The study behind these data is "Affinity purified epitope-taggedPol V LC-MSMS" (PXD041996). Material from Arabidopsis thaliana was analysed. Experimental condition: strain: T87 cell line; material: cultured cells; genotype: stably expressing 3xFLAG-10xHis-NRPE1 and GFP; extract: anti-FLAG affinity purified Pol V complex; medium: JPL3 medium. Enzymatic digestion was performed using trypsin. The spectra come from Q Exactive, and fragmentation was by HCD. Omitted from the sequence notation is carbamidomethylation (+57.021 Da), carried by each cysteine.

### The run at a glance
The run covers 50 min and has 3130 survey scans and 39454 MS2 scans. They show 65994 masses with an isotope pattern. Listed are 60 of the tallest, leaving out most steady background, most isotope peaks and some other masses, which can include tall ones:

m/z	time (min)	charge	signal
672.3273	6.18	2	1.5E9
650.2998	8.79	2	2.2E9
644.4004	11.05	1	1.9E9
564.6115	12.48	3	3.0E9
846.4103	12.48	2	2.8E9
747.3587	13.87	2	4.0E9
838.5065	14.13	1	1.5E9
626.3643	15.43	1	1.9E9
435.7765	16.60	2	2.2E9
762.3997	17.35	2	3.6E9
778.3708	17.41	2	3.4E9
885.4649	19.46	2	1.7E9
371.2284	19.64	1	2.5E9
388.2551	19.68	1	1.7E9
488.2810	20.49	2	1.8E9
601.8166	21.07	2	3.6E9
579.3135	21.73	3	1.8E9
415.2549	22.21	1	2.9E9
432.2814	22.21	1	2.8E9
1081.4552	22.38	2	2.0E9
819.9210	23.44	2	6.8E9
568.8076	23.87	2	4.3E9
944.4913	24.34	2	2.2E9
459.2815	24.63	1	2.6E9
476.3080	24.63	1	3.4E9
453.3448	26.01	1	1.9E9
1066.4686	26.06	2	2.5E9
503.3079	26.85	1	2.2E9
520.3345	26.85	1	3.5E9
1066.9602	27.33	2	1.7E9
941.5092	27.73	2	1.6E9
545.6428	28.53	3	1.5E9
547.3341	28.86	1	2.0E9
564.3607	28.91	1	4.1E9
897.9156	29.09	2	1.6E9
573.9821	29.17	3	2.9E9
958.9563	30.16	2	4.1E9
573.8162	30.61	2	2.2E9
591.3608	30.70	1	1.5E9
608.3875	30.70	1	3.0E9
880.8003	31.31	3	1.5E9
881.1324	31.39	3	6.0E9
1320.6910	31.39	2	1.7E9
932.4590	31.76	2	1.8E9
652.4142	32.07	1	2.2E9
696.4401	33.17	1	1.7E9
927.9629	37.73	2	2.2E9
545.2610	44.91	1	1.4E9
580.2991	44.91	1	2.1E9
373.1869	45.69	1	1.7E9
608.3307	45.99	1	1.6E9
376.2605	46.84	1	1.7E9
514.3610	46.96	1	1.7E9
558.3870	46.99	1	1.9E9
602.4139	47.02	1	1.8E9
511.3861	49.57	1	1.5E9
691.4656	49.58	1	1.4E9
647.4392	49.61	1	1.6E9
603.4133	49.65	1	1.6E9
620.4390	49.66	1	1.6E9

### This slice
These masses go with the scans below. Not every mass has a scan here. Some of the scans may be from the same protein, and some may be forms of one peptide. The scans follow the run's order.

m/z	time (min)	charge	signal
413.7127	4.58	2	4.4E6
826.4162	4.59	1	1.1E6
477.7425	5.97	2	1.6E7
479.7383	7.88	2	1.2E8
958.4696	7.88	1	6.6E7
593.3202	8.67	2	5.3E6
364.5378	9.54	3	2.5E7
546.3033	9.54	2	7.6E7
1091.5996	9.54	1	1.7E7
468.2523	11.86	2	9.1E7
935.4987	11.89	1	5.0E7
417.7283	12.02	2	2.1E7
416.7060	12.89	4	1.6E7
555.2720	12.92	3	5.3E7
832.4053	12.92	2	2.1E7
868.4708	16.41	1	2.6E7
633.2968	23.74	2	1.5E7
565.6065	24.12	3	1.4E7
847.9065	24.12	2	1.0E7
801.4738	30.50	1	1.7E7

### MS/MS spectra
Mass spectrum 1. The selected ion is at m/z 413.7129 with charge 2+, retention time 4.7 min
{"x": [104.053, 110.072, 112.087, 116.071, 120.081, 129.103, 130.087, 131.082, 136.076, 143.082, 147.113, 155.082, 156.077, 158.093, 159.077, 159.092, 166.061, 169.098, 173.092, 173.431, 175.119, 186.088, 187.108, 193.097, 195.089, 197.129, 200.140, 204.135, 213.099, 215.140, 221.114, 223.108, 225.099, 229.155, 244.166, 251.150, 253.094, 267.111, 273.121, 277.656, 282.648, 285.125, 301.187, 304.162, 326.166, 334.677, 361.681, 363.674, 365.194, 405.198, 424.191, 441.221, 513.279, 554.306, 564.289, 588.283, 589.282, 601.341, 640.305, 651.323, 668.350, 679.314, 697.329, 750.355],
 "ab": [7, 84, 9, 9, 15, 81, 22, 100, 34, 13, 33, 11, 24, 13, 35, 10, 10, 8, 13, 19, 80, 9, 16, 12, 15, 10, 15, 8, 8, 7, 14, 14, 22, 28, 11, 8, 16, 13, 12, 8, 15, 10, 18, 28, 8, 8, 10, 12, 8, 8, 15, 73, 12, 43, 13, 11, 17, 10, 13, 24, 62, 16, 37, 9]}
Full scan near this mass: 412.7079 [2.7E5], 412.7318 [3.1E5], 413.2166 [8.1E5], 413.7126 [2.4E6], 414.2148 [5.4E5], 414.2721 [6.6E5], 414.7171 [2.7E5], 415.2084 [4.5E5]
Proposed sequence: SANLHER - 98%
Protein: DNA-directed RNA polymerases IV and V subunit 2 (NRPD2, Q9LK40) (or a close relative)
Peak annotations:
110.072	imm H
112.087	imm R-NH3
131.082	a2
158.093	y1-NH3
159.077	b2
175.119	y1
186.088	int AN
251.150	int LH
267.111	int HE
273.121	b3
277.656	y4++
304.162	y2
326.166	y5-NH3++
334.677	y5++
361.681	y6-NH3++
365.194	int NLH
405.198	precursor-NH3++
424.191	y3-NH3
441.221	y3
554.306	y4
651.323	y5-NH3
668.350	y5

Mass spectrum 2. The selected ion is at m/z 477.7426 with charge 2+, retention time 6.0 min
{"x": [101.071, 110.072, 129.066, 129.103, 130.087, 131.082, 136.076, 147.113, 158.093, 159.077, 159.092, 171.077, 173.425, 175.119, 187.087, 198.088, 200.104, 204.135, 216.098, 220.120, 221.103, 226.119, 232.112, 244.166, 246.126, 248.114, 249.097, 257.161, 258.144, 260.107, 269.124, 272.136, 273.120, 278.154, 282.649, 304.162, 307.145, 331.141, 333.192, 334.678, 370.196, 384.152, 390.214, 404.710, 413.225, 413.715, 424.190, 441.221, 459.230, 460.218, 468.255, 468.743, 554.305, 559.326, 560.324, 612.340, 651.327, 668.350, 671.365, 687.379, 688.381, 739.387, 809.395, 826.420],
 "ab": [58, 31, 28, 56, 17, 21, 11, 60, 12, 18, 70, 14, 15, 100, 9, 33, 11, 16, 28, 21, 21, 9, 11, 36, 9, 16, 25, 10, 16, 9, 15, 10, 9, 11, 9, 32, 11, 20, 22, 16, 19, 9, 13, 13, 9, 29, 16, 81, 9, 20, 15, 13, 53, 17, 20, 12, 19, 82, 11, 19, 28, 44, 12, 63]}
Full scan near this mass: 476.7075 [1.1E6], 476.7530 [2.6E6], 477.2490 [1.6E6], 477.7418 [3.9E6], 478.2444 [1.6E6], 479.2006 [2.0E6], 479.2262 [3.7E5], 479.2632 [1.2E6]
Compared with scan 1, the neutral mass is about 128.06 Da heavier. Recurring here: that scan's y1, y2, y3, y4, y5 and y5++.
Proposed sequence: GASANLHER - 99%
Protein: DNA-directed RNA polymerases IV and V subunit 2 (NRPD2, Q9LK40) (or a close relative)
Peak annotations:
101.071	a2
110.072	imm H
129.066	b2
131.082	int AS-CO
158.093	y1-NH3
159.077	int AS
175.119	y1
198.088	b3-H2O
216.098	b3
269.124	b4-H2O
273.120	int SAN
304.162	y2
334.678	y5++
370.196	y6++
384.152	b5-NH3
404.710	y7-H2O++
413.715	y7++
424.190	y3-NH3
441.221	y3
554.305	y4
651.327	b7
668.350	y5
739.387	y6
809.395	y7-NH3
826.420	y7

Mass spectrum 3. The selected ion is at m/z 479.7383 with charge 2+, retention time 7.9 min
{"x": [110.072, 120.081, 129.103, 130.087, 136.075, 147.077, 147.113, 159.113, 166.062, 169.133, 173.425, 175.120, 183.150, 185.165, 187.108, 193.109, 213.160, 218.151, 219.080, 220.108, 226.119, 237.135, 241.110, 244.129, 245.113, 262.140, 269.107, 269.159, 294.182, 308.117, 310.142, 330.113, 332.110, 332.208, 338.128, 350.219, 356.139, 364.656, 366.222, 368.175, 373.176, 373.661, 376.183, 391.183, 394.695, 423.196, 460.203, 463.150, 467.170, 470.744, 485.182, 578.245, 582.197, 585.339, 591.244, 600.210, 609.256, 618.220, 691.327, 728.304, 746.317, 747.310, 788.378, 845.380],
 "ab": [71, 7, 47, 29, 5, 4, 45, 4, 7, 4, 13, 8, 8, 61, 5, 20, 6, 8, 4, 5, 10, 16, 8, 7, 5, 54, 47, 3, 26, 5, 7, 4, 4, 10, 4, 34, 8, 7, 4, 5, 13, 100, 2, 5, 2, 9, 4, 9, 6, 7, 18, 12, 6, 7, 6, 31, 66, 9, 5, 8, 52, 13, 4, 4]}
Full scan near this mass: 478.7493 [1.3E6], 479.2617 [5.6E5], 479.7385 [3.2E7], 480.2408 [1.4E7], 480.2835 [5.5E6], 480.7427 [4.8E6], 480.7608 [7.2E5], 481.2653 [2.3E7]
Proposed sequence: LVHMSEDK - 99%
Protein: DNA-directed RNA polymerases IV and V subunit 2 (NRPD2, Q9LK40)
Peak annotations:
110.072	imm H
129.103	y1-H2O
130.087	y1-NH3
147.113	y1
185.165	a2
213.160	b2
219.080	int MS
237.135	int VH
241.110	int HM-CO
244.129	y2-H2O
245.113	y2-NH3
262.140	y2
269.107	int HM
332.110	int SED
332.208	b3-H2O
338.128	int HMS-H2O
350.219	b3
356.139	int HMS
364.656	y6-H2O++
368.175	int VHM
373.176	y3-H2O
373.661	y6++
391.183	y3
423.196	y7++
460.203	y4-H2O
463.150	int MSED
485.182	int HMSE
591.244	y5-H2O
609.256	y5
728.304	y6-H2O
746.317	y6
845.380	y7

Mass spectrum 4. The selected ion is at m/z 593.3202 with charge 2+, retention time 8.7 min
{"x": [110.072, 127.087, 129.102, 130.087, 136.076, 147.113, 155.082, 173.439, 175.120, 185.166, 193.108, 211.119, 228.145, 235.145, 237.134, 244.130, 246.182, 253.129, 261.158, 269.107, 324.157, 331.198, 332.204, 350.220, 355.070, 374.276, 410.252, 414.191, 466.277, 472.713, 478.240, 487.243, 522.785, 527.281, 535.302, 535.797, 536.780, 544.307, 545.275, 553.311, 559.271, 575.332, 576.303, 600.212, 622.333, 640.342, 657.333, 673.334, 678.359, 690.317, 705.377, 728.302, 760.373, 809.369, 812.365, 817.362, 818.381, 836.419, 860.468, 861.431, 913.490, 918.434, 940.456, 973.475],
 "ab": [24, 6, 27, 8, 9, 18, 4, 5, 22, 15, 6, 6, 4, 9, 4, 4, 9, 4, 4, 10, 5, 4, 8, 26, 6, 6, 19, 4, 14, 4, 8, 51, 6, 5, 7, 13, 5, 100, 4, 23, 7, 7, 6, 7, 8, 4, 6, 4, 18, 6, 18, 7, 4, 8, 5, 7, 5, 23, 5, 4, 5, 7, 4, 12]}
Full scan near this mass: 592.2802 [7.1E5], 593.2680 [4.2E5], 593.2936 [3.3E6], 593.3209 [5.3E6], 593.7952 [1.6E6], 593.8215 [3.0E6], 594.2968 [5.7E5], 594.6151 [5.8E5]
Compared with scan 3, the neutral mass is about 227.16 Da heavier. Shared peaks include that scan's b3 and y1. Moved by the same mass, divided by the ion's charge: scan 3's y5 to 836.419 (y7 here), y6 to 973.475 (y8 here), y6++ to 487.243 (y8++ here), y7++ to 536.780 (y9++ here).
Proposed sequence: LVHMSEDKVK - 99%
Protein: DNA-directed RNA polymerases IV and V subunit 2 (NRPD2, Q9LK40)
Peak annotations:
110.072	imm H
129.102	y1-H2O
130.087	y1-NH3
147.113	y1
185.166	a2
246.182	y2
332.204	b3-H2O
350.220	b3
374.276	y3
478.240	y8-H2O++
487.243	y8++
536.780	y9++
705.377	y6
812.365	b7
836.419	y7
940.456	b8
973.475	y8

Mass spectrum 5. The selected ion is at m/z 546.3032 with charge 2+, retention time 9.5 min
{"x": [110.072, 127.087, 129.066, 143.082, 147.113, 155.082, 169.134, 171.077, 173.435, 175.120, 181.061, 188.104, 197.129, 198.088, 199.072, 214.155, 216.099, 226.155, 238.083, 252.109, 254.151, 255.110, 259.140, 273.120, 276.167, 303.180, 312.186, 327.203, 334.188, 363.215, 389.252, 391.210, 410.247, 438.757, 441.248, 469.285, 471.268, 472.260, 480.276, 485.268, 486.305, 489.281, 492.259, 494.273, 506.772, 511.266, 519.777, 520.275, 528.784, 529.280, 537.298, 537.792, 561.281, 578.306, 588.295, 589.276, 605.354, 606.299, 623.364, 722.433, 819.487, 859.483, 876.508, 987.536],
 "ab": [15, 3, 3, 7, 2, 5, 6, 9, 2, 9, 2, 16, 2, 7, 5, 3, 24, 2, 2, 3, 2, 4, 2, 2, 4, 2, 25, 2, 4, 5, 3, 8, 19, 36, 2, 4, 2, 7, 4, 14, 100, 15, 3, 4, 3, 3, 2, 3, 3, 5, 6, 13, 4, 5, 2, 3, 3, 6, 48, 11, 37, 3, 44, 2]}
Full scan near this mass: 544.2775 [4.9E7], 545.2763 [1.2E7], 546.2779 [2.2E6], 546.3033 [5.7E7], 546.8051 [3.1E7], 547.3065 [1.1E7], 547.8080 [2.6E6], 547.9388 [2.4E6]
Proposed sequence: NTGPVHPLTR - 99%
Protein: DNA-directed RNA polymerases IV and V subunit 2 (NRPD2, Q9LK40) (or a close relative)
Peak annotations:
110.072	imm H
127.087	int GP-CO
155.082	int GP
169.134	int PV-CO
175.120	y1
188.104	a2
197.129	int PV
198.088	b2-H2O
199.072	b2-NH3
216.099	b2
254.151	int GPV
255.110	b3-H2O
259.140	y2-NH3
273.120	b3
276.167	y2
303.180	y5-H2O++
312.186	y5++
334.188	int PVH
389.252	y3
391.210	int GPVH
410.247	y7++
438.757	y8++
480.276	y9-H2O++
486.305	y4
489.281	y9++
537.298	precursor-H2O++
537.792	precursor-NH3++
578.306	a6
588.295	b6-H2O
589.276	b6-NH3
605.354	y5-H2O
606.299	b6
623.364	y5
722.433	y6
819.487	y7
859.483	y8-NH3
876.508	y8

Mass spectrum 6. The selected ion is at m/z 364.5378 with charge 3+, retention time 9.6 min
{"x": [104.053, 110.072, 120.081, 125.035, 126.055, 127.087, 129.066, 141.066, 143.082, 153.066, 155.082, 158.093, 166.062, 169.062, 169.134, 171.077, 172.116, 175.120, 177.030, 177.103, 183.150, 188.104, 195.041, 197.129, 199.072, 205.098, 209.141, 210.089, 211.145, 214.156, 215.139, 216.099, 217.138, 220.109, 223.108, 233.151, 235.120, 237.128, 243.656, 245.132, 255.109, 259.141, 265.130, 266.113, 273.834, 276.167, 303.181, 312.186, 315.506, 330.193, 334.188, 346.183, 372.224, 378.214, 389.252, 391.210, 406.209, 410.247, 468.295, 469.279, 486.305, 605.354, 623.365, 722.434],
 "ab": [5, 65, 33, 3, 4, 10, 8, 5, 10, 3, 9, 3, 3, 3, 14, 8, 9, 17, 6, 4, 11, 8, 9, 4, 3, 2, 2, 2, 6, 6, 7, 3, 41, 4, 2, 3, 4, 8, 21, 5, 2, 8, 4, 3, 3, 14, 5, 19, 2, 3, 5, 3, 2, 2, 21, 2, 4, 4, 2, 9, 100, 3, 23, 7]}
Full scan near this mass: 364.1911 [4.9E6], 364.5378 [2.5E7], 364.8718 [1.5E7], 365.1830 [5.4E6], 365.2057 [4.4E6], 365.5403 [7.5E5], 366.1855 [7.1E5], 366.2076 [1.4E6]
Same neutral mass as scan 5, at another charge and at about the same time. Shared peaks include that scan's y1, y2, y3, y4, y5, y5++, y6 and y7++.
Proposed sequence: NTGPVHPLTR - 99%
Protein: DNA-directed RNA polymerases IV and V subunit 2 (NRPD2, Q9LK40) (or a close relative)
Peak annotations:
110.072	imm H
127.087	int GP-CO
155.082	int GP
158.093	y1-NH3
169.134	int PV-CO
175.120	y1
183.150	int PL-CO
188.104	a2
197.129	int PV
199.072	b2-NH3
211.145	int PL
215.139	int LT
216.099	b2
235.120	int HP
243.656	y4++
255.109	b3-H2O
259.141	y2-NH3
273.834	y7+++
276.167	y2
303.181	y5-H2O++
312.186	y5++
334.188	int PVH
372.224	y3-NH3
389.252	y3
391.210	int GPVH
410.247	y7++
468.295	y4-H2O
469.279	y4-NH3
486.305	y4
605.354	y5-H2O
623.365	y5
722.434	y6

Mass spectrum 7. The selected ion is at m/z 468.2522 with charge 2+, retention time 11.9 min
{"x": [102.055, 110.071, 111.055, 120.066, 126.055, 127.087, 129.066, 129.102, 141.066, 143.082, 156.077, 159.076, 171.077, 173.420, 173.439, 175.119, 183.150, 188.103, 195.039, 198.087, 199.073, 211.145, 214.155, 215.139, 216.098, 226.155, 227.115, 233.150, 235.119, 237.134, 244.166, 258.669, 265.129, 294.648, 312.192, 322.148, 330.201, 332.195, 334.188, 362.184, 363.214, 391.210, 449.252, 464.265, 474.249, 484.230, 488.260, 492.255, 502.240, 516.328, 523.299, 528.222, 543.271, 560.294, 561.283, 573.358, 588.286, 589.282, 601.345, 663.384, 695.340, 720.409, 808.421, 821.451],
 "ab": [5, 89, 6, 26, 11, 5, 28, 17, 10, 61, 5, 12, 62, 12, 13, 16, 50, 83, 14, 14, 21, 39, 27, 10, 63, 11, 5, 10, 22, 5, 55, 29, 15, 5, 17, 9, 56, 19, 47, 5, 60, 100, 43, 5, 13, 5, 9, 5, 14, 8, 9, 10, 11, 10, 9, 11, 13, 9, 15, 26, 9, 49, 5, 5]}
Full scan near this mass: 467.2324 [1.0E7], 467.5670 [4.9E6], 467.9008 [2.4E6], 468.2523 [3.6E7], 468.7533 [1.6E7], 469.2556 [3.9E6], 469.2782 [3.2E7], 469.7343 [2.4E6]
Compared with scan 6, this peptide measures about 156.10 Da lighter. Recurring here: scan 6's b2. Moved by the same mass, divided by the ion's charge: that scan's y2 to 120.066 (y1 here), y3 to 233.150 (y2 here), y4 to 330.201 (y3 here), y7++ to 332.195 (y6++ here).
Proposed sequence: NTGPVHPLT - 99%
Protein: DNA-directed RNA polymerases IV and V subunit 2 (NRPD2, Q9LK40) (or a close relative)
Peak annotations:
102.055	y1-H2O
110.071	imm H
120.066	y1
188.103	a2
198.087	b2-H2O
199.073	b2-NH3
215.139	y2-H2O
216.098	b2
233.150	y2
294.648	b6-H2O++
312.192	y3-H2O
330.201	y3
332.195	y6++
334.188	int PVH
391.210	int GPVH
449.252	y4-H2O
588.286	b6-H2O
663.384	y6
720.409	y7
821.451	y8

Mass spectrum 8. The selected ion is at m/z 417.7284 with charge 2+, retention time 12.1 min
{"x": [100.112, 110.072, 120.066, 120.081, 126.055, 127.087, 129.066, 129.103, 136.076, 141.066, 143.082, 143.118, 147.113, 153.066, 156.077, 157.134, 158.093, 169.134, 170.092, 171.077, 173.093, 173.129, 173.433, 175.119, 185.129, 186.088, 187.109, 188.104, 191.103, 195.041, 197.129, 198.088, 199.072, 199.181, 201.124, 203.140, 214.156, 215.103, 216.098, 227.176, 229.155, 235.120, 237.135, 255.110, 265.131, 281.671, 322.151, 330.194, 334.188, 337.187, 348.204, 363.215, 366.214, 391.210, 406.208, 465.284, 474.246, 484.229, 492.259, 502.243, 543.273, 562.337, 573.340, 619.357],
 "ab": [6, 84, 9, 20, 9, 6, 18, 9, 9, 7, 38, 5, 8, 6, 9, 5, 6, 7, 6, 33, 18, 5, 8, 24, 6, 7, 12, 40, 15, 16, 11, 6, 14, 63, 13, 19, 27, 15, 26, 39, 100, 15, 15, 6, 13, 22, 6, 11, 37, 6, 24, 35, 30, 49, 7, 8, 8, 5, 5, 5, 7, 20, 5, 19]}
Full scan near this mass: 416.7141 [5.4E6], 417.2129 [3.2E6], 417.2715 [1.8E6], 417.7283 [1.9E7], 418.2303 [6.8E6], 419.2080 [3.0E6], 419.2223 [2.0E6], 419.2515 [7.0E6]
Relative to scan 7, this peptide measures about 101.05 Da lighter. Shared peaks include that scan's b2. Shifted by that mass, divided by the ion's charge: scan 7's y3 to 229.155 (y2 here), y6 to 562.337 (y5 here), y6++ to 281.671 (y5++ here), y7 to 619.357 (y6 here).
Proposed sequence: NTGPVHPL - 99%
Protein: DNA-directed RNA polymerases IV and V subunit 2 (NRPD2, Q9LK40) (or a close relative)
Peak annotations:
110.072	imm H
188.104	a2
198.088	b2-H2O
199.072	b2-NH3
216.098	b2
229.155	y2
255.110	b3-H2O
281.671	y5++
334.188	int PVH
348.204	y3-H2O
366.214	y3
391.210	int GPVH
465.284	y4
562.337	y5
619.357	y6

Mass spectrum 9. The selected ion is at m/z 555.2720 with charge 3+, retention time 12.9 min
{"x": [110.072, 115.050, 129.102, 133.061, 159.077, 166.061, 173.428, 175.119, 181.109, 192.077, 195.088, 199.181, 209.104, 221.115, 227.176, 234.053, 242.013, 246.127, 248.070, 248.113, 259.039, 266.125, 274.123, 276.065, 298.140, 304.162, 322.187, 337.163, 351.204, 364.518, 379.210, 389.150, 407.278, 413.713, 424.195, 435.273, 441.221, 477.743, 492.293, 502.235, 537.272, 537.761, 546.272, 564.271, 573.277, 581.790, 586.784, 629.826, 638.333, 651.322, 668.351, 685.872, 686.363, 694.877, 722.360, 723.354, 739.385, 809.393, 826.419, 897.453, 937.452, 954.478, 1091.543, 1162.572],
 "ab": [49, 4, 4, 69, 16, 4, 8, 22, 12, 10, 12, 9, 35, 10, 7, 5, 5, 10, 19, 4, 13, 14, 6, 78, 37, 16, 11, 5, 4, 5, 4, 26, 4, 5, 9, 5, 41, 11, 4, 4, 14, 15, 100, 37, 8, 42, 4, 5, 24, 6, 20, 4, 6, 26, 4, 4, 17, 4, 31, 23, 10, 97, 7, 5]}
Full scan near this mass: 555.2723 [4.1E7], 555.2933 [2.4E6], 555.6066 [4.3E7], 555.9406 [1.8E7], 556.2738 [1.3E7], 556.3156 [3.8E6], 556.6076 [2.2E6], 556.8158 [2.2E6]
Relative to scan 2, the neutral mass is about 709.32 Da heavier. Recurring here: that scan's y1, y2, y3, y5, y6, y7 and y7++.
Proposed sequence: DCLIAHGASANLHER - 99%
Protein: DNA-directed RNA polymerases IV and V subunit 2 (NRPD2, Q9LK40) (or a close relative)
Peak annotations:
110.072	imm H
159.077	int AS
175.119	y1
181.109	int AH-CO
195.088	int HG
199.181	int LI-CO
209.104	int AH
221.115	y3++
227.176	int LI
246.127	int CL-CO
248.070	a2
266.125	int AHG
274.123	int CL
276.065	b2
304.162	y2
322.187	int IAH
337.163	int AHGA
379.210	int IAHG
389.150	b3
413.713	y7++
424.195	y3-NH3
435.273	int LIAH
441.221	y3
477.743	y9++
502.235	b4
537.761	y10-NH3++
546.272	y10++
573.277	b5
581.790	y11++
638.333	y12++
651.322	y5-NH3
668.351	y5
685.872	y13-H2O++
686.363	y13-NH3++
694.877	y13++
722.360	y6-NH3
739.385	y6
809.393	y7-NH3
826.419	y7
897.453	y8
937.452	y9-NH3
954.478	y9
1091.543	y10
1162.572	y11

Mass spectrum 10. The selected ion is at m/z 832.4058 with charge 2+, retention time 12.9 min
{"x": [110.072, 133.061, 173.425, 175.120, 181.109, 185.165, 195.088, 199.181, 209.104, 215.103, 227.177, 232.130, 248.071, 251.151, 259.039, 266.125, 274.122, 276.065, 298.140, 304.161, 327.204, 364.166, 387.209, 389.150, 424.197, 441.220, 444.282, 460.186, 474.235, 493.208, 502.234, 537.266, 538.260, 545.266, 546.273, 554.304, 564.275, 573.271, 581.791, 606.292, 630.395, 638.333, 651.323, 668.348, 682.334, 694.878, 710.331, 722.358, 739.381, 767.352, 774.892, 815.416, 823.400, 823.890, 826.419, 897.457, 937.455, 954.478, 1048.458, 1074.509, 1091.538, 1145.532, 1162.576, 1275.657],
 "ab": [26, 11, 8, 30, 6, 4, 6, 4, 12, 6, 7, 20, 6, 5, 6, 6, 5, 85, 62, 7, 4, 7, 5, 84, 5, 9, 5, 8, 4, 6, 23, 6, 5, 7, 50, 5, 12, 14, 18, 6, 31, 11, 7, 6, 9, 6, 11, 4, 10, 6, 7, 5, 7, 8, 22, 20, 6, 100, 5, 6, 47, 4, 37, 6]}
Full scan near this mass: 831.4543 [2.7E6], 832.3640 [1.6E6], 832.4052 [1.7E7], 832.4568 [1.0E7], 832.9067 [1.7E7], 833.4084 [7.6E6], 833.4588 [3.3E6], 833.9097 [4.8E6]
Same neutral mass as scan 9, at another charge and at about the same time. Recurring here: that scan's y8, y9, y10, y10++, y11, y11++, y12++ and y13++.
Proposed sequence: DCLIAHGASANLHER - 99%
Protein: DNA-directed RNA polymerases IV and V subunit 2 (NRPD2, Q9LK40) (or a close relative)
Peak annotations:
110.072	imm H
175.120	y1
181.109	int AH-CO
195.088	int HG
199.181	int LI-CO
209.104	int AH
227.177	int LI
248.071	a2
251.151	int LH
266.125	int AHG
274.122	int CL
276.065	b2
304.161	y2
387.209	int CLI
389.150	b3
424.197	y3-NH3
441.220	y3
502.234	b4
537.266	y10-H2O++
546.273	y10++
554.304	y4
573.271	b5
581.791	y11++
638.333	y12++
651.323	y5-NH3
668.348	y5
682.334	a6
694.878	y13++
710.331	b6
722.358	y6-NH3
739.381	y6
767.352	b7
774.892	y14++
823.400	precursor-H2O++
823.890	precursor-NH3++
826.419	y7
897.457	y8
937.455	y9-NH3
954.478	y9
1074.509	y10-NH3
1091.538	y10
1162.576	y11
1275.657	y12

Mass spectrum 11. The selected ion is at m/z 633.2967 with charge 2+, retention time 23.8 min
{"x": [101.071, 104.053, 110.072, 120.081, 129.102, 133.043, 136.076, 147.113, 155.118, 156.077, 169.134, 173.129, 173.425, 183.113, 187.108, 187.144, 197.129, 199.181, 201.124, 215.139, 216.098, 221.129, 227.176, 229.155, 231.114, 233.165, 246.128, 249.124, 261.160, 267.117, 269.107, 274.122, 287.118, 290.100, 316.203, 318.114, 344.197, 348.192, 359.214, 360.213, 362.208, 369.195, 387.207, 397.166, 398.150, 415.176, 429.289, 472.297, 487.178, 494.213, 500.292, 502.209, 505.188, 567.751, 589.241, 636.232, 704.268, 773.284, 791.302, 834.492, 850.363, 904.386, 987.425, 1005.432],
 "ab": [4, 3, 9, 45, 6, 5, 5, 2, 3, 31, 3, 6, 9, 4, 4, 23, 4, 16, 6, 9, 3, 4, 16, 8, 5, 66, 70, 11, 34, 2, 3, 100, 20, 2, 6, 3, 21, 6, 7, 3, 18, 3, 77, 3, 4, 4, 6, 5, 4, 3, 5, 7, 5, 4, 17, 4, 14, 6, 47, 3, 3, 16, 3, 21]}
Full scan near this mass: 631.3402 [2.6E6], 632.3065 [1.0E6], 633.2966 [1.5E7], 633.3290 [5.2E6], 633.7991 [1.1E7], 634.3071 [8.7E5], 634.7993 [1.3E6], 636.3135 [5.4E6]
Proposed sequence: LFTLSDSSQMH - 99%
Protein: DNA-directed RNA polymerases IV and V subunit 2 (NRPD2, Q9LK40) (or a close relative)
Peak annotations:
101.071	imm Q
104.053	imm M
110.072	imm H
120.081	imm F
156.077	y1
173.129	int LS-CO
183.113	int LS-H2O
187.144	int TL-CO
197.129	int TL-H2O
201.124	int LS
215.139	int TL
216.098	int SQ
221.129	int FT-CO
231.114	int FT-H2O
233.165	a2
249.124	int FT
261.160	b2
269.107	y2-H2O
287.118	y2
290.100	int SDS
344.197	b3-H2O
362.208	b3
397.166	y3-H2O
398.150	y3-NH3
415.176	y3
494.213	y9-H2O++
502.209	y4
567.751	y10-H2O++
589.241	y5
704.268	y6
773.284	y7-H2O
791.302	y7
904.386	y8
987.425	y9-H2O
1005.432	y9

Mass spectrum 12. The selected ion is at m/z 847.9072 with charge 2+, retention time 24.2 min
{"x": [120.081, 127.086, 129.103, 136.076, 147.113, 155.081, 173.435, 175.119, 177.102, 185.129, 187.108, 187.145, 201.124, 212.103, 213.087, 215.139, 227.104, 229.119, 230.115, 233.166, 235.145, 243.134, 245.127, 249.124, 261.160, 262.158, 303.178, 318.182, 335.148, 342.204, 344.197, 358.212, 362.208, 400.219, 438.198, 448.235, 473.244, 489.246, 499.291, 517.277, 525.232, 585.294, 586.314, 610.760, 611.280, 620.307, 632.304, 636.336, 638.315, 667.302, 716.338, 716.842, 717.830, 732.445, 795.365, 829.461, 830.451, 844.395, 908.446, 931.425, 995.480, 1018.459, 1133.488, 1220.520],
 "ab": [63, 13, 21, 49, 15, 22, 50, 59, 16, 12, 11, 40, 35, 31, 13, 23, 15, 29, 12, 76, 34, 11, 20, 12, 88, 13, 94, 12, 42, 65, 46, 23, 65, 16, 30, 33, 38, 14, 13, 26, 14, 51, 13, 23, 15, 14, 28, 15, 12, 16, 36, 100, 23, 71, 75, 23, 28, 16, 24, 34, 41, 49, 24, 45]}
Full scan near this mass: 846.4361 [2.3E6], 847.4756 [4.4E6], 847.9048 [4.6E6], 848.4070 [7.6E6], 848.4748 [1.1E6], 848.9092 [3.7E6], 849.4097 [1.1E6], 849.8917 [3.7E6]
Compared with scan 11, the neutral mass is about 429.22 Da heavier. Shared peaks include that scan's b2 and b3. Shifted by that mass: scan 11's y1 to 585.294 (y4 here), y2 to 716.338 (y5 here), y3 to 844.395 (y6 here), y4 to 931.425 (y7 here), y5 to 1018.459 (y8 here).
Proposed sequence: LFTLSDSSQMHICR - 99%
Protein: DNA-directed RNA polymerases IV and V subunit 2 (NRPD2, Q9LK40) (or a close relative)
Peak annotations:
120.081	imm F
175.119	y1
233.166	a2
261.160	b2
335.148	y2
344.197	b3-H2O
362.208	b3
448.235	y3
585.294	y4
610.760	y10++
667.302	y11++
716.338	y5
717.830	y12++
844.395	y6
931.425	y7
1018.459	y8
1133.488	y9
1220.520	y10

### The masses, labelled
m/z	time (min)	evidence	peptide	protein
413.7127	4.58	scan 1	SANLHER	NRPD2 (or a close relative)
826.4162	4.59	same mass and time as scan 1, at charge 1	SANLHER	NRPD2 (or a close relative)
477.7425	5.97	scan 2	GASANLHER	NRPD2 (or a close relative)
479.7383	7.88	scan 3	LVHMSEDK	NRPD2
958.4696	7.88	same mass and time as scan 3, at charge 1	LVHMSEDK	NRPD2
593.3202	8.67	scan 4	LVHMSEDKVK	NRPD2
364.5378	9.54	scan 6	NTGPVHPLTR	NRPD2 (or a close relative)
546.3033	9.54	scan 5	NTGPVHPLTR	NRPD2 (or a close relative)
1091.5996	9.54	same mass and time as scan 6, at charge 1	NTGPVHPLTR	NRPD2 (or a close relative)
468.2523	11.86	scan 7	NTGPVHPLT	NRPD2 (or a close relative)
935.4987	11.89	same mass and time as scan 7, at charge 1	NTGPVHPLT	NRPD2 (or a close relative)
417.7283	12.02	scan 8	NTGPVHPL	NRPD2 (or a close relative)
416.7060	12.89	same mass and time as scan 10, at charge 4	DCLIAHGASANLHER	NRPD2 (or a close relative)
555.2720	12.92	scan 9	DCLIAHGASANLHER	NRPD2 (or a close relative)
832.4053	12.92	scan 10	DCLIAHGASANLHER	NRPD2 (or a close relative)
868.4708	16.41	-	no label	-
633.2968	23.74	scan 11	LFTLSDSSQMH	NRPD2 (or a close relative)
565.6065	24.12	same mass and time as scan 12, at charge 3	LFTLSDSSQMHICR	NRPD2 (or a close relative)
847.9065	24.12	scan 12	LFTLSDSSQMHICR	NRPD2 (or a close relative)
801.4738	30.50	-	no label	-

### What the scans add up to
- Scans 1, 2, 3, 4, 5, 6, 7, 8, 9, 10, 11 and 12: 10 peptides of DNA-directed RNA polymerases IV and V subunit 2 (NRPD2, Q9LK40). These scans cover residues 1040-1049, 1052-1061 and 1081-1109 of its 1172 residues. 8 of the peptides could also come from a close relative.